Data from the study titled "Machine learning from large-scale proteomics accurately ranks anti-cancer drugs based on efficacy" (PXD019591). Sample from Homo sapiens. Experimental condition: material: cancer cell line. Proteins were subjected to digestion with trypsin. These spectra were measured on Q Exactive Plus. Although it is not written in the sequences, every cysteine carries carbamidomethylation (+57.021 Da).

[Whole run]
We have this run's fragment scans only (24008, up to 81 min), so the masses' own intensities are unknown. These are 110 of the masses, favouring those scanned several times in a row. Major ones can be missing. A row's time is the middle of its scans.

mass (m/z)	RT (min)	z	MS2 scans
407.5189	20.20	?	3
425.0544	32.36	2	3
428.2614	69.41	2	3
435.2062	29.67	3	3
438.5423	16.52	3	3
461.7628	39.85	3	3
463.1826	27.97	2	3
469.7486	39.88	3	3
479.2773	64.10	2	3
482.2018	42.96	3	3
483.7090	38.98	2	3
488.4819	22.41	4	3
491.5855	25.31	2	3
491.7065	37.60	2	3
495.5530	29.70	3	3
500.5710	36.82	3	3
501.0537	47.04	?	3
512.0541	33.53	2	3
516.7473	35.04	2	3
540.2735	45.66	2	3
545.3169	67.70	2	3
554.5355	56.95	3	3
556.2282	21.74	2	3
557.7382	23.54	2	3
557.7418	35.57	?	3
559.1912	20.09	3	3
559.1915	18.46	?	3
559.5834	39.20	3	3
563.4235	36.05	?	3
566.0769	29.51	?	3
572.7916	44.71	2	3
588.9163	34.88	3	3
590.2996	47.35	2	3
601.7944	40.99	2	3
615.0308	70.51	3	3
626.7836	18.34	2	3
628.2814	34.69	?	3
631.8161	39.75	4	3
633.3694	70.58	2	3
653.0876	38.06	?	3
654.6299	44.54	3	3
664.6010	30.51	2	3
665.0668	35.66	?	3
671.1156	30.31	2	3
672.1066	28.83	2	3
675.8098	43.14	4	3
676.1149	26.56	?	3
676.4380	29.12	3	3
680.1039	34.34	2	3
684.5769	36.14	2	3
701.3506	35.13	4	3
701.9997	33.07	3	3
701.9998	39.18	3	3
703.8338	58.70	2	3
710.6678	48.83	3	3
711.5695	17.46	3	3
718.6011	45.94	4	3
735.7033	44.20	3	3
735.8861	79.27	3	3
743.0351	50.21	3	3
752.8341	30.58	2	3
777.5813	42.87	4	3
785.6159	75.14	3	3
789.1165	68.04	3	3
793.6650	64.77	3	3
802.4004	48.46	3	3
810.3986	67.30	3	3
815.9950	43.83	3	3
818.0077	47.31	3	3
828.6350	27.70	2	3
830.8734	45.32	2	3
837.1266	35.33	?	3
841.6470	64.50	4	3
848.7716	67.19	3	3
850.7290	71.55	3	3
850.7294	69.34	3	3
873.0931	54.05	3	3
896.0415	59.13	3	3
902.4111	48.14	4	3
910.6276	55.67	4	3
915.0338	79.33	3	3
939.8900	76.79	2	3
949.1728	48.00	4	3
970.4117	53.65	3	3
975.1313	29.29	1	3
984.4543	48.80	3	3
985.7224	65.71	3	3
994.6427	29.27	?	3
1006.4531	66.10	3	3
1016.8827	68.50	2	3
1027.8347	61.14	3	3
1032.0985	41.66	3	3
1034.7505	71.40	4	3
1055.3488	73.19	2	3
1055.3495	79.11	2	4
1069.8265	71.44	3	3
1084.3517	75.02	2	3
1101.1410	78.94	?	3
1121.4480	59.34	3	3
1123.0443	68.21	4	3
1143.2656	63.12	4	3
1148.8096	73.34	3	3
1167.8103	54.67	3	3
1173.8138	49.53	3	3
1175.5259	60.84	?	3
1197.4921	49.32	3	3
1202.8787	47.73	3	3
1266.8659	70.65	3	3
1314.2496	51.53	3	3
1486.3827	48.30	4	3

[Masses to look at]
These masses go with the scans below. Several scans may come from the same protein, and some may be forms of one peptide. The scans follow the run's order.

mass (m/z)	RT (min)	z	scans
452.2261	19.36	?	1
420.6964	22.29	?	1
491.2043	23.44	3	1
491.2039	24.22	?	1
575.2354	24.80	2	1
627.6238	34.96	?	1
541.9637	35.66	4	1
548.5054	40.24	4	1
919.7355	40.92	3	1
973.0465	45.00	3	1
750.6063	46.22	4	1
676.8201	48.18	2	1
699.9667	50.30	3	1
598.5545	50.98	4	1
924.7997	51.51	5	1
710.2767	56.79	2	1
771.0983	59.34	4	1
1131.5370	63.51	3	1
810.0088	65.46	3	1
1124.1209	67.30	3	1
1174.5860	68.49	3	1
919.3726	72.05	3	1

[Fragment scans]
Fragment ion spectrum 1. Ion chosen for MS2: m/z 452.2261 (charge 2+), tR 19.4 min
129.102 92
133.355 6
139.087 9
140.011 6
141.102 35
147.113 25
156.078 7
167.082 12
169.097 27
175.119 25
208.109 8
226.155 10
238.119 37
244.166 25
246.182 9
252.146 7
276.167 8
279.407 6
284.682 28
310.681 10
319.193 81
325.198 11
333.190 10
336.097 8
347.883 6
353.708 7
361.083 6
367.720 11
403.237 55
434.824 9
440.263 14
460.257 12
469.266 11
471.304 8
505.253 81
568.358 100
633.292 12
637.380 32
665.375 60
Candidate sequences: {"APS[Phospho]PARPK": "99%"}
Annotation:
129.102 92 y1-H2O
133.355 6 unassigned
139.087 9 unassigned
140.011 6 unassigned
141.102 35 a2
147.113 25 y1
156.078 7 unassigned
167.082 12 unassigned
169.097 27 b2
175.119 25 unassigned
208.109 8 unassigned
226.155 10 y2-H2O
238.119 37 b3-H3PO4
244.166 25 y2
246.182 9 unassigned
252.146 7 unassigned
276.167 8 y5-NH3^2
279.407 6 unassigned
284.682 28 y5^2
310.681 10 unassigned
319.193 81 y6-H3PO4^2
325.198 11 PAR internal
333.190 10 unassigned
336.097 8 b3
347.883 6 unassigned
353.708 7 unassigned
361.083 6 unassigned
367.720 11 y7-H3PO4^2
403.237 55 p-H3PO4^2
434.824 9 unassigned
440.263 14 unassigned
460.257 12 unassigned
469.266 11 unassigned
471.304 8 y4
505.253 81 unassigned
568.358 100 y5
633.292 12 unassigned
637.380 32 y6-H3PO4
665.375 60 unassigned

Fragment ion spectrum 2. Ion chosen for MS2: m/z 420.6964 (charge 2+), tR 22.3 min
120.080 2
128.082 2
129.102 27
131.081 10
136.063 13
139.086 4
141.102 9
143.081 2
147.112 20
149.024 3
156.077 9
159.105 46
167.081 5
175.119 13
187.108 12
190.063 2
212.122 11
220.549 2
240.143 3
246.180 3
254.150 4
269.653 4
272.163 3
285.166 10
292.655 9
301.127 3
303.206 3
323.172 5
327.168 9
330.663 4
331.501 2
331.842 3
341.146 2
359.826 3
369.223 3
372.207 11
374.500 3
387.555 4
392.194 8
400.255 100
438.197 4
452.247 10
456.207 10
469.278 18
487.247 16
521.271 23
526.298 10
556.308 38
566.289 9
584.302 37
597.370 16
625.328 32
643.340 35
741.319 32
Candidate sequences: {"VSSS[Phospho]PGVK": "90%", "VSS[Phospho]SPGVK": "5%"}
Annotation, taking the likeliest candidate:
120.080 2 unassigned
128.082 2 unassigned
129.102 27 y1-H2O
131.081 10 unassigned
136.063 13 unassigned
139.086 4 unassigned
141.102 9 unassigned
143.081 2 unassigned
147.112 20 y1
149.024 3 unassigned
156.077 9 unassigned
159.105 46 unassigned
167.081 5 unassigned
175.119 13 unassigned
187.108 12 b2
190.063 2 unassigned
212.122 11 unassigned
220.549 2 unassigned
240.143 3 unassigned
246.180 3 y2
254.150 4 PGV internal
269.653 4 unassigned
272.163 3 unassigned
285.166 10 unassigned
292.655 9 unassigned
301.127 3 unassigned
303.206 3 y3
323.172 5 unassigned
327.168 9 unassigned
330.663 4 unassigned
331.501 2 unassigned
331.842 3 unassigned
341.146 2 unassigned
359.826 3 unassigned
369.223 3 unassigned
372.207 11 unassigned
374.500 3 unassigned
387.555 4 unassigned
392.194 8 unassigned
400.255 100 y4
438.197 4 unassigned
452.247 10 unassigned
456.207 10 unassigned
469.278 18 y5-H3PO4
487.247 16 unassigned
521.271 23 unassigned
526.298 10 unassigned
556.308 38 y6-H3PO4
566.289 9 unassigned
584.302 37 unassigned
597.370 16 unassigned
625.328 32 unassigned
643.340 35 y7-H3PO4
741.319 32 y7

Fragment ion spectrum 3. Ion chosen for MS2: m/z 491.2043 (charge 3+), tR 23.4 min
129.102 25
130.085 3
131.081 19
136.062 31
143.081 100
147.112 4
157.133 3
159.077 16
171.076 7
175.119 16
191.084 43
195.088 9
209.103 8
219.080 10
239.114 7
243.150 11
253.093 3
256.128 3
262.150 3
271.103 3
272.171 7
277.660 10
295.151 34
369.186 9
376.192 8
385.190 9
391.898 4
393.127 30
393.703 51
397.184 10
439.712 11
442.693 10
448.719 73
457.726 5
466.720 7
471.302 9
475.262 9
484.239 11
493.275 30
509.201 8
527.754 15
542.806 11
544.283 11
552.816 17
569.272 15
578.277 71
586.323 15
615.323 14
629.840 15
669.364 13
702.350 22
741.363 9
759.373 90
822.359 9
Candidate sequences: {"SMTSAHGSAS[Phospho]VNSR": "95%"}
Annotation:
129.102 25 unassigned
130.085 3 unassigned
131.081 19 unassigned
136.062 31 unassigned
143.081 100 unassigned
147.112 4 unassigned
157.133 3 unassigned
159.077 16 unassigned
171.076 7 unassigned
175.119 16 y1
191.084 43 a2
195.088 9 unassigned
209.103 8 unassigned
219.080 10 b2
239.114 7 unassigned
243.150 11 unassigned
253.093 3 unassigned
256.128 3 unassigned
262.150 3 y2
271.103 3 unassigned
272.171 7 unassigned
277.660 10 unassigned
295.151 34 unassigned
369.186 9 unassigned
376.192 8 y3
385.190 9 unassigned
391.898 4 unassigned
393.127 30 unassigned
393.703 51 unassigned
397.184 10 TSAH internal
439.712 11 unassigned
442.693 10 unassigned
448.719 73 y9-H3PO4^2
457.726 5 unassigned
466.720 7 unassigned
471.302 9 unassigned
475.262 9 y4
484.239 11 y10-H3PO4^2
493.275 30 unassigned
509.201 8 unassigned
527.754 15 y11-H3PO4^2
542.806 11 unassigned
544.283 11 y5-H3PO4
552.816 17 unassigned
569.272 15 unassigned
578.277 71 y12-H3PO4^2
586.323 15 unassigned
615.323 14 y6-H3PO4
629.840 15 unassigned
669.364 13 unassigned
702.350 22 y7-H3PO4
741.363 9 unassigned
759.373 90 y8-H3PO4
822.359 9 unassigned

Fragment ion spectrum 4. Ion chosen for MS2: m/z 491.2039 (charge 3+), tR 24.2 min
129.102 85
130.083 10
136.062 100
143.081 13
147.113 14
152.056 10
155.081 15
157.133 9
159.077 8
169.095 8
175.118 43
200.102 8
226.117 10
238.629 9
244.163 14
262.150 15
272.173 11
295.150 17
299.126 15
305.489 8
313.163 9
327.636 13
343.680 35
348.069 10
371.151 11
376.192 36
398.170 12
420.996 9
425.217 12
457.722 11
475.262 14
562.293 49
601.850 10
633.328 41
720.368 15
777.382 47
Same precursor as scan 3. A modification may sit on another residue here, which would move the fragments between the two sites. Recurring here: scan 3's y1, y2, y3 and y4.
Candidate sequences: {"S[Phospho]MTSAHGSASVNSR": "60%", "SMTS[Phospho]AHGSASVNSR": "20%", "SMT[Phospho]SAHGSASVNSR": "15%"}
Annotation, taking the likeliest candidate:
129.102 85 unassigned
130.083 10 unassigned
136.062 100 unassigned
143.081 13 unassigned
147.113 14 unassigned
152.056 10 unassigned
155.081 15 unassigned
157.133 9 unassigned
159.077 8 SA internal
169.095 8 unassigned
175.118 43 y1
200.102 8 unassigned
226.117 10 unassigned
238.629 9 unassigned
244.163 14 unassigned
262.150 15 y2
272.173 11 unassigned
295.150 17 unassigned
299.126 15 b6-H3PO4^2
305.489 8 unassigned
313.163 9 unassigned
327.636 13 b7-H3PO4^2
343.680 35 unassigned
348.069 10 unassigned
371.151 11 b8-H3PO4^2
376.192 36 y3
398.170 12 unassigned
420.996 9 unassigned
425.217 12 unassigned
457.722 11 y9^2
475.262 14 y4
562.293 49 y5
601.850 10 unassigned
633.328 41 y6
720.368 15 y7
777.382 47 y8

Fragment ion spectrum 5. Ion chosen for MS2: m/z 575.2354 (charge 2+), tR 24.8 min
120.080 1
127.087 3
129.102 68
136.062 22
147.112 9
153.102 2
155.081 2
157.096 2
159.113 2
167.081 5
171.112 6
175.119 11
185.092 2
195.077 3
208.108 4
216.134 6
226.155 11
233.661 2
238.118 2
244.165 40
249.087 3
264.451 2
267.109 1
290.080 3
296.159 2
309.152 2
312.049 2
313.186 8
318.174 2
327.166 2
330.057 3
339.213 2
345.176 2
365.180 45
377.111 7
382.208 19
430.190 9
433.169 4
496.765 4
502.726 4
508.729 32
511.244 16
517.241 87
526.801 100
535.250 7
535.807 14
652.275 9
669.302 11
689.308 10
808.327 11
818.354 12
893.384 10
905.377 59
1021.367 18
Candidate sequences: {"KSECFSS[Phospho]PK": "95%"}
Annotation:
120.080 1 immonium F
127.087 3 unassigned
129.102 68 y1-H2O
136.062 22 unassigned
147.112 9 y1
153.102 2 unassigned
155.081 2 unassigned
157.096 2 unassigned
159.113 2 unassigned
167.081 5 unassigned
171.112 6 unassigned
175.119 11 unassigned
185.092 2 unassigned
195.077 3 unassigned
208.108 4 unassigned
216.134 6 b2
226.155 11 y2-H2O
233.661 2 unassigned
238.118 2 unassigned
244.165 40 y2
249.087 3 unassigned
264.451 2 unassigned
267.109 1 unassigned
290.080 3 unassigned
296.159 2 unassigned
309.152 2 unassigned
312.049 2 unassigned
313.186 8 y3-H3PO4
318.174 2 unassigned
327.166 2 b3-H2O
330.057 3 unassigned
339.213 2 unassigned
345.176 2 b3
365.180 45 unassigned
377.111 7 SEC internal
382.208 19 unassigned
430.190 9 unassigned
433.169 4 unassigned
496.765 4 unassigned
502.726 4 unassigned
508.729 32 unassigned
511.244 16 unassigned
517.241 87 unassigned
526.801 100 unassigned
535.250 7 unassigned
535.807 14 unassigned
652.275 9 b5
669.302 11 unassigned
689.308 10 unassigned
808.327 11 b7-H3PO4
818.354 12 unassigned
893.384 10 unassigned
905.377 59 b8-H3PO4
1021.367 18 y8

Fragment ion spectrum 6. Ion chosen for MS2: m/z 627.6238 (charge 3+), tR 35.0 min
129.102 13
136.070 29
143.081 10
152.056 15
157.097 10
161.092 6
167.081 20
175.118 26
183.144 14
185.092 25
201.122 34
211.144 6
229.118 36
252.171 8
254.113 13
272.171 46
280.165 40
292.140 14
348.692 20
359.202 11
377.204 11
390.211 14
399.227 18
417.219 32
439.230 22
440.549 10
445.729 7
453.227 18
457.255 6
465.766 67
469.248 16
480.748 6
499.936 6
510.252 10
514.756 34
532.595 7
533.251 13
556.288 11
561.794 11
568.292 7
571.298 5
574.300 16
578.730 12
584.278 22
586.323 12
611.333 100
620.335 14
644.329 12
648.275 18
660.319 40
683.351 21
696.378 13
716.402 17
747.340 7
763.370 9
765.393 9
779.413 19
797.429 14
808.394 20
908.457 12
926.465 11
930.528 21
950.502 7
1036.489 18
Candidate sequences: {"SPS[Phospho]PLPGHPPAPARS[Phospho]PR": "65%", "S[Phospho]PSPLPGHPPAPARS[Phospho]PR": "25%"}
Annotation, taking the likeliest candidate:
129.102 13 unassigned
136.070 29 unassigned
143.081 10 unassigned
152.056 15 unassigned
157.097 10 a2
161.092 6 unassigned
167.081 20 b2-H2O
175.118 26 y1
183.144 14 unassigned
185.092 25 b2
201.122 34 unassigned
211.144 6 unassigned
229.118 36 unassigned
252.171 8 unassigned
254.113 13 b3-H3PO4
272.171 46 y2
280.165 40 unassigned
292.140 14 PGH internal
348.692 20 unassigned
359.202 11 unassigned
377.204 11 unassigned
390.211 14 unassigned
399.227 18 unassigned
417.219 32 unassigned
439.230 22 unassigned
440.549 10 unassigned
445.729 7 unassigned
453.227 18 unassigned
457.255 6 unassigned
465.766 67 y9-H3PO4^2
469.248 16 unassigned
480.748 6 unassigned
499.936 6 unassigned
510.252 10 unassigned
514.756 34 y9^2
532.595 7 unassigned
533.251 13 unassigned
556.288 11 unassigned
561.794 11 unassigned
568.292 7 unassigned
571.298 5 unassigned
574.300 16 unassigned
578.730 12 unassigned
584.278 22 unassigned
586.323 12 unassigned
611.333 100 y12-H3PO4^2
620.335 14 unassigned
644.329 12 unassigned
648.275 18 unassigned
660.319 40 y12^2
683.351 21 unassigned
696.378 13 unassigned
716.402 17 y14-H3PO4^2
747.340 7 unassigned
763.370 9 y6
765.393 9 y14^2
779.413 19 unassigned
797.429 14 unassigned
808.394 20 unassigned
908.457 12 unassigned
926.465 11 unassigned
930.528 21 y9-H3PO4
950.502 7 unassigned
1036.489 18 unassigned

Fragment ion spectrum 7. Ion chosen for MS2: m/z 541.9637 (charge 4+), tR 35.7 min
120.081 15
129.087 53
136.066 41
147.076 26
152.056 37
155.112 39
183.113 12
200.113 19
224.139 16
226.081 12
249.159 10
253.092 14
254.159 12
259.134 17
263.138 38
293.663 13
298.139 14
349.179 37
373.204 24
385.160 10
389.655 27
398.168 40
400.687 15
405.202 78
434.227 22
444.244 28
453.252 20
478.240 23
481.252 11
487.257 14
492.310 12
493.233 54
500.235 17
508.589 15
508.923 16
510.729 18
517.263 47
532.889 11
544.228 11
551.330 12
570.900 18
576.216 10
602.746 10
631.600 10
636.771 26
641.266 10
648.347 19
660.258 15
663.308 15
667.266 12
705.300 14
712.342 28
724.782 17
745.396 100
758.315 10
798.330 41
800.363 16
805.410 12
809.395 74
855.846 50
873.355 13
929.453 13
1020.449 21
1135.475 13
Candidate sequences: {"SS[Phospho]SLDGEHHDGYHRDEPF": "55%", "S[Phospho]SSLDGEHHDGYHRDEPF": "30%", "SSS[Phospho]LDGEHHDGYHRDEPF": "15%"}
Annotation, taking the likeliest candidate:
120.081 15 immonium F
129.087 53 unassigned
136.066 41 unassigned
147.076 26 unassigned
152.056 37 unassigned
155.112 39 unassigned
183.113 12 unassigned
200.113 19 unassigned
224.139 16 unassigned
226.081 12 unassigned
249.159 10 unassigned
253.092 14 unassigned
254.159 12 unassigned
259.134 17 unassigned
263.138 38 y2
293.663 13 unassigned
298.139 14 unassigned
349.179 37 unassigned
373.204 24 unassigned
385.160 10 unassigned
389.655 27 unassigned
398.168 40 b8-H3PO4^2
400.687 15 y6^2
405.202 78 unassigned
434.227 22 unassigned
444.244 28 unassigned
453.252 20 unassigned
478.240 23 unassigned
481.252 11 unassigned
487.257 14 unassigned
492.310 12 unassigned
493.233 54 unassigned
500.235 17 unassigned
508.589 15 unassigned
508.923 16 unassigned
510.729 18 y8^2
517.263 47 unassigned
532.889 11 unassigned
544.228 11 unassigned
551.330 12 unassigned
570.900 18 y14^3
576.216 10 unassigned
602.746 10 unassigned
631.600 10 unassigned
636.771 26 y10^2
641.266 10 unassigned
648.347 19 unassigned
660.258 15 unassigned
663.308 15 y5
667.266 12 unassigned
705.300 14 y11^2
712.342 28 unassigned
724.782 17 unassigned
745.396 100 unassigned
758.315 10 unassigned
798.330 41 y13^2
800.363 16 y6
805.410 12 unassigned
809.395 74 unassigned
855.846 50 y14^2
873.355 13 unassigned
929.453 13 unassigned
1020.449 21 y8
1135.475 13 y9

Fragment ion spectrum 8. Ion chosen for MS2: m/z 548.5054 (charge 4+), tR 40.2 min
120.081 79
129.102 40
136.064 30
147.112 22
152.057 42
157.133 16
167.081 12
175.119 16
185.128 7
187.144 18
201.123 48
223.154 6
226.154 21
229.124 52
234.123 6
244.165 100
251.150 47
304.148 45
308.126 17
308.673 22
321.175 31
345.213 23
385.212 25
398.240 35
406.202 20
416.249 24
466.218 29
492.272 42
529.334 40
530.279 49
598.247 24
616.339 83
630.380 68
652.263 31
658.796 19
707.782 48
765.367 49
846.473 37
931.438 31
Candidate sequences: {"VEEGGRHPS[Phospho]PCQFTIATPK": "99%"}
Annotation:
120.081 79 immonium F
129.102 40 y1-H2O
136.064 30 unassigned
147.112 22 y1
152.057 42 unassigned
157.133 16 IA-CO internal
167.081 12 unassigned
175.119 16 unassigned
185.128 7 IA internal
187.144 18 unassigned
201.123 48 a2
223.154 6 unassigned
226.154 21 y2-H2O
229.124 52 unassigned
234.123 6 unassigned
244.165 100 y2
251.150 47 unassigned
304.148 45 unassigned
308.126 17 unassigned
308.673 22 unassigned
321.175 31 unassigned
345.213 23 y3
385.212 25 unassigned
398.240 35 y4-H2O
406.202 20 unassigned
416.249 24 y4
466.218 29 b9-H3PO4^2
492.272 42 unassigned
529.334 40 y5
530.279 49 unassigned
598.247 24 unassigned
616.339 83 unassigned
630.380 68 y6
652.263 31 unassigned
658.796 19 b12-H3PO4^2
707.782 48 b12^2
765.367 49 b7
846.473 37 unassigned
931.438 31 b9-H3PO4

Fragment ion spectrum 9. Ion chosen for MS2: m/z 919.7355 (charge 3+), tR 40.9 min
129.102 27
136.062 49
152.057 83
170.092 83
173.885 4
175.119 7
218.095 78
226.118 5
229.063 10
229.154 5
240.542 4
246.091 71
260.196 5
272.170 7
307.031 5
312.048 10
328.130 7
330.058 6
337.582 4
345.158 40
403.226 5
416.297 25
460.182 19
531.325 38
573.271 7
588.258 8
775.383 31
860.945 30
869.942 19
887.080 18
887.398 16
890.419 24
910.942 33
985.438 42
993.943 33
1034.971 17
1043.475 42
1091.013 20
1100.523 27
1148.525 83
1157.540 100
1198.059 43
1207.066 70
Candidate sequences: {"NMVDLVNTHHLHS[Phospho]SSDDEDDRLK": "35%", "NMVDLVNTHHLHSS[Phospho]SDDEDDRLK": "25%", "NMVDLVNTHHLHSSS[Phospho]DDEDDRLK": "20%", "NMVDLVNT[Phospho]HHLHSSSDDEDDRLK": "10%"}
Annotation, taking the likeliest candidate:
129.102 27 y1-H2O
136.062 49 unassigned
152.057 83 unassigned
170.092 83 unassigned
173.885 4 unassigned
175.119 7 unassigned
218.095 78 a2
226.118 5 unassigned
229.063 10 b2-NH3
229.154 5 unassigned
240.542 4 unassigned
246.091 71 b2
260.196 5 y2
272.170 7 unassigned
307.031 5 unassigned
312.048 10 unassigned
328.130 7 b3-NH3
330.058 6 unassigned
337.582 4 unassigned
345.158 40 b3
403.226 5 unassigned
416.297 25 y3
460.182 19 b4
531.325 38 y4
573.271 7 b5
588.258 8 unassigned
775.383 31 y6
860.945 30 unassigned
869.942 19 unassigned
887.080 18 p-H3PO4^3
887.398 16 unassigned
890.419 24 y7
910.942 33 unassigned
985.438 42 unassigned
993.943 33 unassigned
1034.971 17 unassigned
1043.475 42 unassigned
1091.013 20 unassigned
1100.523 27 y19-H3PO4^2
1148.525 83 unassigned
1157.540 100 unassigned
1198.059 43 unassigned
1207.066 70 unassigned

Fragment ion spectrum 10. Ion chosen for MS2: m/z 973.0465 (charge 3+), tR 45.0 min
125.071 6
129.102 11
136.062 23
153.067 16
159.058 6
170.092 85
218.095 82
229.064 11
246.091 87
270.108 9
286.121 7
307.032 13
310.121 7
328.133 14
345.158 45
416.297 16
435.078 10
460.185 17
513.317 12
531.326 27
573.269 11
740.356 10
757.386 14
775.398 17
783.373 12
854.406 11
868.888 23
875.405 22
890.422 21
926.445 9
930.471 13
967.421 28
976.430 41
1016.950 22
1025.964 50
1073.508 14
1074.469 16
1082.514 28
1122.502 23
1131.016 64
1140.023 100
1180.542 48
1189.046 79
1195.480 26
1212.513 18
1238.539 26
Candidate sequences: {"NMVDLVNTHHLHS[Phospho]S[Phospho]S[Phospho]DDEDDRLK": "40%", "NMVDLVNT[Phospho]HHLHSS[Phospho]S[Phospho]DDEDDRLK": "20%", "NMVDLVNT[Phospho]HHLHS[Phospho]SS[Phospho]DDEDDRLK": "15%", "NMVDLVNT[Phospho]HHLHS[Phospho]S[Phospho]SDDEDDRLK": "10%"}
Annotation, taking the likeliest candidate:
125.071 6 unassigned
129.102 11 y1-H2O
136.062 23 unassigned
153.067 16 unassigned
159.058 6 unassigned
170.092 85 unassigned
218.095 82 a2
229.064 11 b2-NH3
246.091 87 b2
270.108 9 unassigned
286.121 7 unassigned
307.032 13 unassigned
310.121 7 unassigned
328.133 14 b3-NH3
345.158 45 b3
416.297 16 y3
435.078 10 unassigned
460.185 17 b4
513.317 12 y4-H2O
531.326 27 y4
573.269 11 b5
740.356 10 unassigned
757.386 14 y6-H2O
775.398 17 y6
783.373 12 unassigned
854.406 11 unassigned
868.888 23 unassigned
875.405 22 unassigned
890.422 21 y7
926.445 9 unassigned
930.471 13 unassigned
967.421 28 unassigned
976.430 41 unassigned
1016.950 22 unassigned
1025.964 50 unassigned
1073.508 14 unassigned
1074.469 16 y9-H3PO4
1082.514 28 unassigned
1122.502 23 unassigned
1131.016 64 unassigned
1140.023 100 unassigned
1180.542 48 unassigned
1189.046 79 unassigned
1195.480 26 unassigned
1212.513 18 unassigned
1238.539 26 unassigned

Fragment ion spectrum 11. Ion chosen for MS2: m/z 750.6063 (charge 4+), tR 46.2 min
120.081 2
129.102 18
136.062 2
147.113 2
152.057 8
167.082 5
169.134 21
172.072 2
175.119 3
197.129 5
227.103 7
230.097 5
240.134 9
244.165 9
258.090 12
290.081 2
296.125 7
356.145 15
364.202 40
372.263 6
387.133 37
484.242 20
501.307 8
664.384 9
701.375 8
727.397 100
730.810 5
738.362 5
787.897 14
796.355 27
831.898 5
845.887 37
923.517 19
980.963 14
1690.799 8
Candidate sequences: {"AKDTSSEEVNLS[Phospho]HIVPCEPVPEEKPK": "25%", "AKDTSS[Phospho]EEVNLSHIVPCEPVPEEKPK": "25%", "AKDTS[Phospho]SEEVNLSHIVPCEPVPEEKPK": "25%", "AKDT[Phospho]SSEEVNLSHIVPCEPVPEEKPK": "15%"}
Annotation, taking the likeliest candidate:
120.081 2 unassigned
129.102 18 y1-H2O
136.062 2 unassigned
147.113 2 y1
152.057 8 unassigned
167.082 5 unassigned
169.134 21 VP-CO internal
172.072 2 unassigned
175.119 3 unassigned
197.129 5 VP internal
227.103 7 EP internal
230.097 5 PC-CO internal
240.134 9 unassigned
244.165 9 y2
258.090 12 PC internal
290.081 2 CE internal
296.125 7 unassigned
356.145 15 PEE internal
364.202 40 y6^2
372.263 6 y3
387.133 37 PCE internal
484.242 20 PEEK internal
501.307 8 y4
664.384 9 unassigned
701.375 8 unassigned
727.397 100 y6
730.810 5 b13-H2O^2
738.362 5 unassigned
787.897 14 unassigned
796.355 27 b14^2
831.898 5 unassigned
845.887 37 b15^2
923.517 19 y8
980.963 14 unassigned
1690.799 8 unassigned

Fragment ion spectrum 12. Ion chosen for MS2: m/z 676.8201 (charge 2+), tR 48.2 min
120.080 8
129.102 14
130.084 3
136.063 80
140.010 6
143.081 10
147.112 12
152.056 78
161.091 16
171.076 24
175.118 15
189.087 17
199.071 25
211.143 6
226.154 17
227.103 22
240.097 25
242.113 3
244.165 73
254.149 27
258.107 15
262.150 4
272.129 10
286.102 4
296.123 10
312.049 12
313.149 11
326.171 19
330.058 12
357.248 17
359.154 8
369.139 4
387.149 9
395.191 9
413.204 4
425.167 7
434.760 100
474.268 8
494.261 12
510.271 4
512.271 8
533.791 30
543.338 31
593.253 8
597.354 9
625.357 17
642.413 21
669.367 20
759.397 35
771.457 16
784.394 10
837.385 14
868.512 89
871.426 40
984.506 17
Candidate sequences: {"TSS[Phospho]EPEVSVLPK": "90%", "TS[Phospho]SEPEVSVLPK": "5%"}
Annotation, taking the likeliest candidate:
120.080 8 unassigned
129.102 14 y1-H2O
130.084 3 y1-NH3
136.063 80 unassigned
140.010 6 unassigned
143.081 10 unassigned
147.112 12 y1
152.056 78 unassigned
161.091 16 a2
171.076 24 b2-H2O
175.118 15 unassigned
189.087 17 b2
199.071 25 unassigned
211.143 6 unassigned
226.154 17 y2-H2O
227.103 22 unassigned
240.097 25 unassigned
242.113 3 unassigned
244.165 73 y2
254.149 27 unassigned
258.107 15 b3-H3PO4
262.150 4 unassigned
272.129 10 unassigned
286.102 4 unassigned
296.123 10 unassigned
312.049 12 unassigned
313.149 11 unassigned
326.171 19 PEV internal
330.058 12 unassigned
357.248 17 y3
359.154 8 unassigned
369.139 4 unassigned
387.149 9 b4-H3PO4
395.191 9 unassigned
413.204 4 PEVS internal
425.167 7 unassigned
434.760 100 y8^2
474.268 8 unassigned
494.261 12 unassigned
510.271 4 unassigned
512.271 8 PEVSV internal
533.791 30 y10-H3PO4^2
543.338 31 unassigned
593.253 8 unassigned
597.354 9 unassigned
625.357 17 PEVSVL internal
642.413 21 y6
669.367 20 unassigned
759.397 35 unassigned
771.457 16 y7
784.394 10 unassigned
837.385 14 unassigned
868.512 89 y8
871.426 40 unassigned
984.506 17 unassigned

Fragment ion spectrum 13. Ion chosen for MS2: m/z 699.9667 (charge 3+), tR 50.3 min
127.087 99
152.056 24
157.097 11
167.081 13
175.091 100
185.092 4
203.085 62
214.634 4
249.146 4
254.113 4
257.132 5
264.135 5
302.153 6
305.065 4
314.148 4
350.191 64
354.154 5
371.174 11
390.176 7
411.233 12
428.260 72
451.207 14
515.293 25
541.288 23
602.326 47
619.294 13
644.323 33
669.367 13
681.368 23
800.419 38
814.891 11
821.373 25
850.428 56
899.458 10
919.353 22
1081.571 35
Candidate sequences: {"AMVS[Phospho]PFHS[Phospho]PPSTPSSPGVR": "99%"}
Annotation:
127.087 99 unassigned
152.056 24 unassigned
157.097 11 GV internal
167.081 13 PS-H2O internal
175.091 100 a2
185.092 4 PS internal
203.085 62 b2
214.634 4 y4^2
249.146 4 y5-H2O^2
254.113 4 unassigned
257.132 5 unassigned
264.135 5 unassigned
302.153 6 b3
305.065 4 HS[Phospho] internal
314.148 4 unassigned
350.191 64 y7^2
354.154 5 unassigned
371.174 11 b4-H3PO4
390.176 7 unassigned
411.233 12 y4-NH3
428.260 72 y4
451.207 14 unassigned
515.293 25 y5
541.288 23 y11^2
602.326 47 y6
619.294 13 unassigned
644.323 33 y13-H3PO4^2
669.367 13 unassigned
681.368 23 y7-H2O
800.419 38 y8
814.891 11 unassigned
821.373 25 unassigned
850.428 56 unassigned
899.458 10 unassigned
919.353 22 b8-H3PO4
1081.571 35 y11

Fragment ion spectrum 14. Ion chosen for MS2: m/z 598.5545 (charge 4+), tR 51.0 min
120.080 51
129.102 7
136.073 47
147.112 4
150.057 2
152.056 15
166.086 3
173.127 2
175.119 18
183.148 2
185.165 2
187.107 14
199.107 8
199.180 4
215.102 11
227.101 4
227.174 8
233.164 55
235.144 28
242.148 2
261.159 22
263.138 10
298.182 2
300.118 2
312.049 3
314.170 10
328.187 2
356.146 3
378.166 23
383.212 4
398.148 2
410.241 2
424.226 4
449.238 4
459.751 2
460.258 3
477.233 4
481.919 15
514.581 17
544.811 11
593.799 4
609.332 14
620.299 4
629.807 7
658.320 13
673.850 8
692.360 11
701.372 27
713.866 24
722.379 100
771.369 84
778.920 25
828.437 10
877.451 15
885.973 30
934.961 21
Candidate sequences: {"FIYVDVLPEEAVGHARPS[Phospho]RR": "99%"}
Annotation:
120.080 51 immonium F
129.102 7 unassigned
136.073 47 immonium Y
147.112 4 unassigned
150.057 2 unassigned
152.056 15 unassigned
166.086 3 unassigned
173.127 2 unassigned
175.119 18 y1
183.148 2 unassigned
185.165 2 unassigned
187.107 14 VD-CO internal
199.107 8 PE-CO internal
199.180 4 unassigned
215.102 11 VD internal
227.101 4 PE internal
227.174 8 unassigned
233.164 55 a2
235.144 28 YV-CO internal
242.148 2 unassigned
261.159 22 b2
263.138 10 YV internal
298.182 2 unassigned
300.118 2 unassigned
312.049 3 unassigned
314.170 10 VDV internal
328.187 2 DVL internal
356.146 3 PEE internal
378.166 23 YVD internal
383.212 4 unassigned
398.148 2 unassigned
410.241 2 unassigned
424.226 4 b3
449.238 4 unassigned
459.751 2 unassigned
460.258 3 unassigned
477.233 4 YVDV internal
481.919 15 unassigned
514.581 17 y13^3
544.811 11 y10-H3PO4^2
593.799 4 y10^2
609.332 14 y11-H3PO4^2
620.299 4 b5-H2O
629.807 7 unassigned
658.320 13 y11^2
673.850 8 y12-H3PO4^2
692.360 11 unassigned
701.372 27 unassigned
713.866 24 unassigned
722.379 100 y13-H3PO4^2
771.369 84 y13^2
778.920 25 y14-H3PO4^2
828.437 10 unassigned
877.451 15 y15^2
885.973 30 y16-H3PO4^2
934.961 21 y16^2

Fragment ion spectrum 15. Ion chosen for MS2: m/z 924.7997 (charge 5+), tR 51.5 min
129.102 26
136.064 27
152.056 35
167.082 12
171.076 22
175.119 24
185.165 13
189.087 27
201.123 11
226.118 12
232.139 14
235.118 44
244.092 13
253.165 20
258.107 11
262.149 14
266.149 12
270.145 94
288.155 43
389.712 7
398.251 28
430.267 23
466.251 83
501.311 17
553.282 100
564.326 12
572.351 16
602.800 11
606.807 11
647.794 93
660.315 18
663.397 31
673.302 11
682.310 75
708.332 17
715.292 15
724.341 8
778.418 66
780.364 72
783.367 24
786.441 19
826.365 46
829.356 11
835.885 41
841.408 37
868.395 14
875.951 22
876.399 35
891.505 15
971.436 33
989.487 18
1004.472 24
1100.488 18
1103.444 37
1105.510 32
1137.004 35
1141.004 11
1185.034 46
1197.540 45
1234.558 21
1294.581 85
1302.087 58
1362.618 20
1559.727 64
Candidate sequences: {"IRQPS[Phospho]VDLTDDDQTS[Phospho]SVPHSAISDIMSSDQETYSCKPHGR": "35%", "IRQPS[Phospho]VDLTDDDQTSS[Phospho]VPHSAISDIMSSDQETYSCKPHGR": "20%", "IRQPS[Phospho]VDLTDDDQT[Phospho]SSVPHSAISDIMSSDQETYSCKPHGR": "20%", "IRQPS[Phospho]VDLT[Phospho]DDDQTSSVPHSAISDIMSSDQETYSCKPHGR": "10%"}
Annotation, taking the likeliest candidate:
129.102 26 unassigned
136.064 27 unassigned
152.056 35 unassigned
167.082 12 unassigned
171.076 22 unassigned
175.119 24 y1
185.165 13 unassigned
189.087 27 unassigned
201.123 11 unassigned
226.118 12 unassigned
232.139 14 y2
235.118 44 unassigned
244.092 13 unassigned
253.165 20 b2-NH3
258.107 11 unassigned
262.149 14 unassigned
266.149 12 unassigned
270.145 94 unassigned
288.155 43 unassigned
389.712 7 b7-H3PO4^2
398.251 28 b3
430.267 23 unassigned
466.251 83 y4
501.311 17 unassigned
553.282 100 unassigned
564.326 12 b5-H3PO4
572.351 16 unassigned
602.800 11 unassigned
606.807 11 unassigned
647.794 93 unassigned
660.315 18 unassigned
663.397 31 b6-H3PO4
673.302 11 y11-NH3^2
682.310 75 unassigned
708.332 17 unassigned
715.292 15 unassigned
724.341 8 unassigned
778.418 66 b7-H3PO4
780.364 72 unassigned
783.367 24 unassigned
786.441 19 unassigned
826.365 46 y14^2
829.356 11 unassigned
835.885 41 unassigned
841.408 37 y7
868.395 14 y23^3
875.951 22 unassigned
876.399 35 b7
891.505 15 b8-H3PO4
971.436 33 unassigned
989.487 18 b8
1004.472 24 y8
1100.488 18 unassigned
1103.444 37 unassigned
1105.510 32 y9
1137.004 35 unassigned
1141.004 11 unassigned
1185.034 46 y21^2
1197.540 45 unassigned
1234.558 21 y10
1294.581 85 unassigned
1302.087 58 y23^2
1362.618 20 y11
1559.727 64 unassigned

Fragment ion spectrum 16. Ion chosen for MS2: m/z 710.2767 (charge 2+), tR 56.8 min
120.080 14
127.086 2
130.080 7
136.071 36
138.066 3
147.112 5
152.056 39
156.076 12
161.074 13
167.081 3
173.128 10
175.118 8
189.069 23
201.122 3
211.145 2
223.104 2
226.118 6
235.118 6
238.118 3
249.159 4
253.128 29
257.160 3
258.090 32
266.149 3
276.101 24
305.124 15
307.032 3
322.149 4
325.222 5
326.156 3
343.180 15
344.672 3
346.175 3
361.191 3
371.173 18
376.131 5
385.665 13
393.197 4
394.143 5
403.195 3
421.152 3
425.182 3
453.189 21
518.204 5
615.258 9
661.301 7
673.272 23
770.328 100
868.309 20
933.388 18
Candidate sequences: {"GMSIYPGYMS[Phospho]PH": "75%"}
Annotation:
120.080 14 unassigned
127.086 2 unassigned
130.080 7 unassigned
136.071 36 unassigned
138.066 3 y1-H2O
147.112 5 unassigned
152.056 39 unassigned
156.076 12 y1
161.074 13 a2
167.081 3 unassigned
173.128 10 SI-CO internal
175.118 8 unassigned
189.069 23 b2
201.122 3 SI internal
211.145 2 unassigned
223.104 2 unassigned
226.118 6 unassigned
235.118 6 y2-H2O
238.118 3 unassigned
249.159 4 unassigned
253.128 29 y2
257.160 3 unassigned
258.090 32 b3-H2O
266.149 3 unassigned
276.101 24 b3
305.124 15 unassigned
307.032 3 unassigned
322.149 4 y3-H3PO4
325.222 5 unassigned
326.156 3 unassigned
343.180 15 unassigned
344.672 3 unassigned
346.175 3 unassigned
361.191 3 unassigned
371.173 18 b4-H2O
376.131 5 unassigned
385.665 13 y7-H3PO4^2
393.197 4 unassigned
394.143 5 unassigned
403.195 3 unassigned
421.152 3 unassigned
425.182 3 unassigned
453.189 21 y4-H3PO4
518.204 5 unassigned
615.258 9 unassigned
661.301 7 unassigned
673.272 23 y6-H3PO4
770.328 100 y7-H3PO4
868.309 20 y7
933.388 18 y8-H3PO4

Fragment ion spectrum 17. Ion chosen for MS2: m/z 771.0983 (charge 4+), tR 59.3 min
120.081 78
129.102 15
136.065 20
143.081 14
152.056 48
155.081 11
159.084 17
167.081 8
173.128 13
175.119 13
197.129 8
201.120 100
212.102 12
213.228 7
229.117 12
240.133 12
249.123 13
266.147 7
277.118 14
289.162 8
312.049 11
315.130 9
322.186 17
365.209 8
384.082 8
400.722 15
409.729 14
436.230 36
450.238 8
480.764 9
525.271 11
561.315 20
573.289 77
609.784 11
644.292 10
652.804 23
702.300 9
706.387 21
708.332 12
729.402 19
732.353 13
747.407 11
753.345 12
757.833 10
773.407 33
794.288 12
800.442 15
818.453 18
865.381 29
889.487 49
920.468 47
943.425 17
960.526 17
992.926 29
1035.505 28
Candidate sequences: {"ALHPAAVSAAAEFENAES[Phospho]EADFSIHFNR": "99%"}
Annotation:
120.081 78 immonium F
129.102 15 unassigned
136.065 20 unassigned
143.081 14 AA internal
152.056 48 unassigned
155.081 11 unassigned
159.084 17 unassigned
167.081 8 unassigned
173.128 13 unassigned
175.119 13 y1
197.129 8 unassigned
201.120 100 b4-H2O^2
212.102 12 unassigned
213.228 7 unassigned
229.117 12 unassigned
240.133 12 PAA internal
249.123 13 EF-CO internal
266.147 7 unassigned
277.118 14 EF internal
289.162 8 y2
312.049 11 unassigned
315.130 9 ENA internal
322.186 17 b3
365.209 8 b8-H2O^2
384.082 8 unassigned
400.722 15 b9-H2O^2
409.729 14 b9^2
436.230 36 y3
450.238 8 unassigned
480.764 9 b11^2
525.271 11 unassigned
561.315 20 b6
573.289 77 y4
609.784 11 y10-NH3^2
644.292 10 unassigned
652.804 23 y11-H3PO4^2
702.300 9 unassigned
706.387 21 unassigned
708.332 12 unassigned
729.402 19 b8-H2O
732.353 13 unassigned
747.407 11 b8
753.345 12 unassigned
757.833 10 unassigned
773.407 33 y6
794.288 12 unassigned
800.442 15 b9-H2O
818.453 18 b9
865.381 29 unassigned
889.487 49 b10
920.468 47 y7
943.425 17 unassigned
960.526 17 b11
992.926 29 unassigned
1035.505 28 y8

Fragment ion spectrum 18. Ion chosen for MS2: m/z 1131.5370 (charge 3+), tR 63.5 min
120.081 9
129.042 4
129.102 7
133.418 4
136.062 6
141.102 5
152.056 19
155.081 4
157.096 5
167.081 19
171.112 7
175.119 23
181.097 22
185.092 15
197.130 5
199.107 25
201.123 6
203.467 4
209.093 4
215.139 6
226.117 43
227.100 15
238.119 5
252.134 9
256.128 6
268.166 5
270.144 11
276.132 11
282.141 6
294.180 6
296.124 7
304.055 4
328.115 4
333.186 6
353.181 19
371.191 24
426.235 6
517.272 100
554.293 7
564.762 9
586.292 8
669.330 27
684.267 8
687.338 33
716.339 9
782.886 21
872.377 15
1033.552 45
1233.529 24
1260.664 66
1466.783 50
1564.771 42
Candidate sequences: {"FGAMGGGGPSAAGGGTPQPTATPTLNQLLTS[Phospho]PSSAR": "60%"}
Annotation:
120.081 9 immonium F
129.042 4 unassigned
129.102 7 unassigned
133.418 4 unassigned
136.062 6 unassigned
141.102 5 unassigned
152.056 19 unassigned
155.081 4 GP internal
157.096 5 PS-CO internal
167.081 19 PS-H2O internal
171.112 7 TP-CO internal
175.119 23 y1
181.097 22 TP-H2O internal
185.092 15 PS internal
197.130 5 TL-H2O internal
199.107 25 TP internal
201.123 6 unassigned
203.467 4 unassigned
209.093 4 unassigned
215.139 6 TL internal
226.117 43 PQ internal
227.100 15 unassigned
238.119 5 PSA-H2O internal
252.134 9 PTA-H2O internal
256.128 6 PSA internal
268.166 5 unassigned
270.144 11 PTA internal
276.132 11 b3
282.141 6 unassigned
294.180 6 unassigned
296.124 7 unassigned
304.055 4 unassigned
328.115 4 unassigned
333.186 6 y3
353.181 19 unassigned
371.191 24 PTAT internal
426.235 6 PTLN internal
517.272 100 y5
554.293 7 PTLNQ internal
564.762 9 unassigned
586.292 8 y6-H3PO4
669.330 27 unassigned
684.267 8 y6
687.338 33 y7-H3PO4
716.339 9 unassigned
782.886 21 y14^2
872.377 15 b11-H2O
1033.552 45 unassigned
1233.529 24 b16
1260.664 66 unassigned
1466.783 50 y14-H3PO4
1564.771 42 y14

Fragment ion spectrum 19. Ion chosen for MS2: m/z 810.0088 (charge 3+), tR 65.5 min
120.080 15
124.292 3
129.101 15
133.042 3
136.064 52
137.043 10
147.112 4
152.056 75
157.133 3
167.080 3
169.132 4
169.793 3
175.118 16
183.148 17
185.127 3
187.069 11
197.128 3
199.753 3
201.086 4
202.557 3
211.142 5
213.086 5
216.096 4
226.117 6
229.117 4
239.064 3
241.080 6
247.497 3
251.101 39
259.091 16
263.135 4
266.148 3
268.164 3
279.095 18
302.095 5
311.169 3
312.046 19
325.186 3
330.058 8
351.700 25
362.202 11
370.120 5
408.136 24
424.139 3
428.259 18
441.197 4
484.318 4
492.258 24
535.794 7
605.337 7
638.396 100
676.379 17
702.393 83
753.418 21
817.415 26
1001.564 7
Candidate sequences: {"GEDAEES[Phospho]LEEEEALDPLGIM[Oxidation]R": "90%"}
Annotation:
120.080 15 unassigned
124.292 3 unassigned
129.101 15 unassigned
133.042 3 unassigned
136.064 52 unassigned
137.043 10 unassigned
147.112 4 unassigned
152.056 75 unassigned
157.133 3 unassigned
167.080 3 unassigned
169.132 4 unassigned
169.793 3 unassigned
175.118 16 y1
183.148 17 unassigned
185.127 3 unassigned
187.069 11 b2
197.128 3 unassigned
199.753 3 unassigned
201.086 4 unassigned
202.557 3 unassigned
211.142 5 unassigned
213.086 5 unassigned
216.096 4 unassigned
226.117 6 unassigned
229.117 4 unassigned
239.064 3 unassigned
241.080 6 unassigned
247.497 3 unassigned
251.101 39 unassigned
259.091 16 unassigned
263.135 4 unassigned
266.148 3 unassigned
268.164 3 PLG internal
279.095 18 unassigned
302.095 5 b3
311.169 3 unassigned
312.046 19 unassigned
325.186 3 unassigned
330.058 8 unassigned
351.700 25 y6^2
362.202 11 unassigned
370.120 5 unassigned
408.136 24 unassigned
424.139 3 unassigned
428.259 18 y4-CH4SO
441.197 4 unassigned
484.318 4 unassigned
492.258 24 y4
535.794 7 unassigned
605.337 7 y5
638.396 100 y6-CH4SO
676.379 17 unassigned
702.393 83 y6
753.418 21 y7-CH4SO
817.415 26 y7
1001.564 7 unassigned

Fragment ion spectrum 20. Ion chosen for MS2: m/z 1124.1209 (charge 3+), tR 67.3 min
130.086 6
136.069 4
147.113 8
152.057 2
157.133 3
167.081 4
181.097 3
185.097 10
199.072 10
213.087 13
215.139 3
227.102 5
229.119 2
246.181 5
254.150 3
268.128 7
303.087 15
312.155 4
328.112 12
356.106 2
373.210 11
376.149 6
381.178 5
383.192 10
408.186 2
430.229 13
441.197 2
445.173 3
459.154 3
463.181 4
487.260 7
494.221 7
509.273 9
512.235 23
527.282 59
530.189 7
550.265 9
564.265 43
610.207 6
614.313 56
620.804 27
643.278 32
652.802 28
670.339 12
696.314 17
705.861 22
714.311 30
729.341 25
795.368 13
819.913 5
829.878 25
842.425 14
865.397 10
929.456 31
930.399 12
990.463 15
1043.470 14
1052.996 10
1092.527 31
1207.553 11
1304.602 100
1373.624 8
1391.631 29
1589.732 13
Candidate sequences: {"ALS[Phospho]EEMADTLEEGSAS[Phospho]PTSPDYSLDSPGPEK": "98%"}
Annotation:
130.086 6 y1-NH3
136.069 4 unassigned
147.113 8 y1
152.057 2 unassigned
157.133 3 a2
167.081 4 unassigned
181.097 3 unassigned
185.097 10 unassigned
199.072 10 unassigned
213.087 13 PD internal
215.139 3 TL internal
227.102 5 PE internal
229.119 2 LD internal
246.181 5 unassigned
254.150 3 b3-H3PO4
268.128 7 unassigned
303.087 15 unassigned
312.155 4 unassigned
328.112 12 unassigned
356.106 2 unassigned
373.210 11 y3
376.149 6 PDY internal
381.178 5 PGPE internal
383.192 10 b4-H3PO4
408.186 2 unassigned
430.229 13 y4
441.197 2 unassigned
445.173 3 unassigned
459.154 3 unassigned
463.181 4 SPDY internal
487.260 7 unassigned
494.221 7 unassigned
509.273 9 y5-H2O
512.235 23 b5-H3PO4
527.282 59 y5
530.189 7 unassigned
550.265 9 unassigned
564.265 43 unassigned
610.207 6 b5
614.313 56 y6
620.804 27 unassigned
643.278 32 b6-H3PO4
652.802 28 y12^2
670.339 12 unassigned
696.314 17 y13^2
705.861 22 unassigned
714.311 30 b7-H3PO4
729.341 25 y7
795.368 13 y15^2
819.913 5 unassigned
829.878 25 y16-H3PO4^2
842.425 14 y8
865.397 10 y17-H3PO4^2
929.456 31 y9
930.399 12 unassigned
990.463 15 unassigned
1043.470 14 b10-H3PO4
1052.996 10 unassigned
1092.527 31 y10
1207.553 11 y11
1304.602 100 y12
1373.624 8 y13-H2O
1391.631 29 y13
1589.732 13 y15

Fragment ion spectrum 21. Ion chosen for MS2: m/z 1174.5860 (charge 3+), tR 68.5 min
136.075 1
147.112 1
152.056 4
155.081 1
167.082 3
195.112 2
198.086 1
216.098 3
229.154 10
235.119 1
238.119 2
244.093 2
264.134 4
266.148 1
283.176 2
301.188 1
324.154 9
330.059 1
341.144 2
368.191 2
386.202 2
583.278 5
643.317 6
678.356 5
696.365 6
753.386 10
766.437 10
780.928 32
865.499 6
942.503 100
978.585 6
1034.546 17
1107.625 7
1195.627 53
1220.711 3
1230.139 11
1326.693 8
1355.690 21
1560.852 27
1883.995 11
Candidate sequences: {"GGTLGGGTLGPPS[Phospho]PPGAPSPPEPGGEIELVFRPHPL": "90%"}
Annotation:
136.075 1 unassigned
147.112 1 unassigned
152.056 4 unassigned
155.081 1 GP internal
167.082 3 unassigned
195.112 2 PP internal
198.086 1 b3-H2O
216.098 3 b3
229.154 10 y2
235.119 1 PH internal
238.119 2 unassigned
244.093 2 GGE internal
264.134 4 unassigned
266.148 1 unassigned
283.176 2 unassigned
301.188 1 unassigned
324.154 9 PPE internal
330.059 1 unassigned
341.144 2 EPGG internal
368.191 2 b5-H2O
386.202 2 b5
583.278 5 b8-H2O
643.317 6 unassigned
678.356 5 unassigned
696.365 6 b9-H2O
753.386 10 b10-H2O
766.437 10 y6
780.928 32 y14^2
865.499 6 y7
942.503 100 y17^2
978.585 6 y8
1034.546 17 y19^2
1107.625 7 y9
1195.627 53 y23^2
1220.711 3 y10
1230.139 11 y24-H3PO4^2
1326.693 8 unassigned
1355.690 21 y27-H3PO4^2
1560.852 27 y14
1883.995 11 y17

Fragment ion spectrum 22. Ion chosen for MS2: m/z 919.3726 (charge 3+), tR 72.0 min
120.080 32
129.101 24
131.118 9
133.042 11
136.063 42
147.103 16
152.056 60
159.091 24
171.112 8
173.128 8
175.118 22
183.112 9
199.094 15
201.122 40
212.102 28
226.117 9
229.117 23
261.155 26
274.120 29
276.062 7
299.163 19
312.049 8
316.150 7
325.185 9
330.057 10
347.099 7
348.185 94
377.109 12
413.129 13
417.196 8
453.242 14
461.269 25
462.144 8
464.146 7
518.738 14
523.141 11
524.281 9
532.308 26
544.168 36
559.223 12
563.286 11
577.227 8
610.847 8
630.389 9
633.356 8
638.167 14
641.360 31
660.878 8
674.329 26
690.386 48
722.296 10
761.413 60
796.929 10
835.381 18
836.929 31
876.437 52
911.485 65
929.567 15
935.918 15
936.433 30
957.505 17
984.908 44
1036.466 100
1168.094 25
Candidate sequences: {"LCTDSLPET[Phospho]DDS[Phospho]LLCDAGTAISGGK": "90%", "LCTDS[Phospho]LPETDDS[Phospho]LLCDAGTAISGGK": "5%"}
Annotation, taking the likeliest candidate:
120.080 32 unassigned
129.101 24 y1-H2O
131.118 9 unassigned
133.042 11 immonium C(cam)
136.063 42 unassigned
147.103 16 unassigned
152.056 60 unassigned
159.091 24 unassigned
171.112 8 unassigned
173.128 8 unassigned
175.118 22 unassigned
183.112 9 unassigned
199.094 15 unassigned
201.122 40 unassigned
212.102 28 unassigned
226.117 9 unassigned
229.117 23 unassigned
261.155 26 y3
274.120 29 b2
276.062 7 unassigned
299.163 19 unassigned
312.049 8 unassigned
316.150 7 DSL internal
325.185 9 unassigned
330.057 10 unassigned
347.099 7 CDA internal
348.185 94 y4
377.109 12 CTD internal
413.129 13 unassigned
417.196 8 TDSL internal
453.242 14 unassigned
461.269 25 y5
462.144 8 unassigned
464.146 7 CTDS internal
518.738 14 y11^2
523.141 11 PET[Phospho]D internal
524.281 9 unassigned
532.308 26 y6
544.168 36 unassigned
559.223 12 b5-H2O
563.286 11 unassigned
577.227 8 b5
610.847 8 unassigned
630.389 9 unassigned
633.356 8 y7
638.167 14 PET[Phospho]DD internal
641.360 31 unassigned
660.878 8 unassigned
674.329 26 unassigned
690.386 48 unassigned
722.296 10 unassigned
761.413 60 y9
796.929 10 unassigned
835.381 18 unassigned
836.929 31 unassigned
876.437 52 y10
911.485 65 unassigned
929.567 15 unassigned
935.918 15 unassigned
936.433 30 unassigned
957.505 17 unassigned
984.908 44 y19-H3PO4^2
1036.466 100 y11
1168.094 25 unassigned

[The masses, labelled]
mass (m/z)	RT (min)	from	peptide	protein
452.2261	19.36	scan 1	APS[Phospho]PARPK	MTCL2
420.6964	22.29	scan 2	VSSS[Phospho]PGVK (site uncertain)	ELF1
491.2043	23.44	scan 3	SMTSAHGSAS[Phospho]VNSR	CEP170
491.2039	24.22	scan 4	S[Phospho]MTSAHGSASVNSR (site uncertain)	CEP170
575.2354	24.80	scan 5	KSECFSS[Phospho]PK	OBI1
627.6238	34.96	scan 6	SPS[Phospho]PLPGHPPAPARS[Phospho]PR (site uncertain)	MAST3
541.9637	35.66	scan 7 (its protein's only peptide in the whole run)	SS[Phospho]SLDGEHHDGYHRDEPF (site uncertain)	WDR33 (rests on one peptide)
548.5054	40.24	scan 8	VEEGGRHPS[Phospho]PCQFTIATPK	KMT2D
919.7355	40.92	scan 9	NMVDLVNTHHLHS[Phospho]SSDDEDDRLK (site uncertain)	PPP6R1
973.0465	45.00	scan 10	NMVDLVNTHHLHS[Phospho]S[Phospho]S[Phospho]DDEDDRLK (site uncertain)	PPP6R1
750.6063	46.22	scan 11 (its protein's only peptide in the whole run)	AKDTSSEEVNLS[Phospho]HIVPCEPVPEEKPK (site uncertain)	SPART (rests on one peptide)
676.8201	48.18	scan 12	TSS[Phospho]EPEVSVLPK (site uncertain)	PRAM1
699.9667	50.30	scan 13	AMVS[Phospho]PFHS[Phospho]PPSTPSSPGVR	RCSD1
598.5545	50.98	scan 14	FIYVDVLPEEAVGHARPS[Phospho]RR	SASH3
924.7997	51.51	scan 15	IRQPS[Phospho]VDLTDDDQTS[Phospho]SVPHSAISDIMSSDQETYSCKPHGR (site uncertain)	CEP170
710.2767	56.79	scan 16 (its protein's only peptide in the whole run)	GMSIYPGYMS[Phospho]PH (uncertain)	RAD54L2, if the peptide is right (rests on one peptide)
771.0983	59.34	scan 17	ALHPAAVSAAAEFENAES[Phospho]EADFSIHFNR	CEP170 (or a close relative)
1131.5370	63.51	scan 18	FGAMGGGGPSAAGGGTPQPTATPTLNQLLTS[Phospho]PSSAR (uncertain)	ARID1A, if the peptide is right
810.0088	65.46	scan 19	GEDAEES[Phospho]LEEEEALDPLGIM[Oxidation]R	HS1BP3
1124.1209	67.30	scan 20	ALS[Phospho]EEMADTLEEGSAS[Phospho]PTSPDYSLDSPGPEK	SASH3
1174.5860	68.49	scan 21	GGTLGGGTLGPPS[Phospho]PPGAPSPPEPGGEIELVFRPHPL	RING1
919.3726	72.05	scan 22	LCTDSLPET[Phospho]DDS[Phospho]LLCDAGTAISGGK (site uncertain)	KMT2D

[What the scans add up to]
- Scans 3, 4, 15 and 17: 3 peptides of Centrosomal protein of 170 kDa (CEP170, Q5SW79). These scans cover residues 1015-1054, 1216-1229 and 1543-1570 of its 1584 residues. 1 of the peptides could also come from a close relative.
- Scans 8 and 22: 2 peptides of Histone-lysine N-methyltransferase 2D (KMT2D, O14686). These scans cover residues 1259-1283 and 3122-3140 of its 5537 residues.
- Scans 14 and 20: 2 peptides of SAM and SH3 domain-containing protein 3 (SASH3, O75995). These scans cover residues 95-125 and 226-245 of its 380 residues.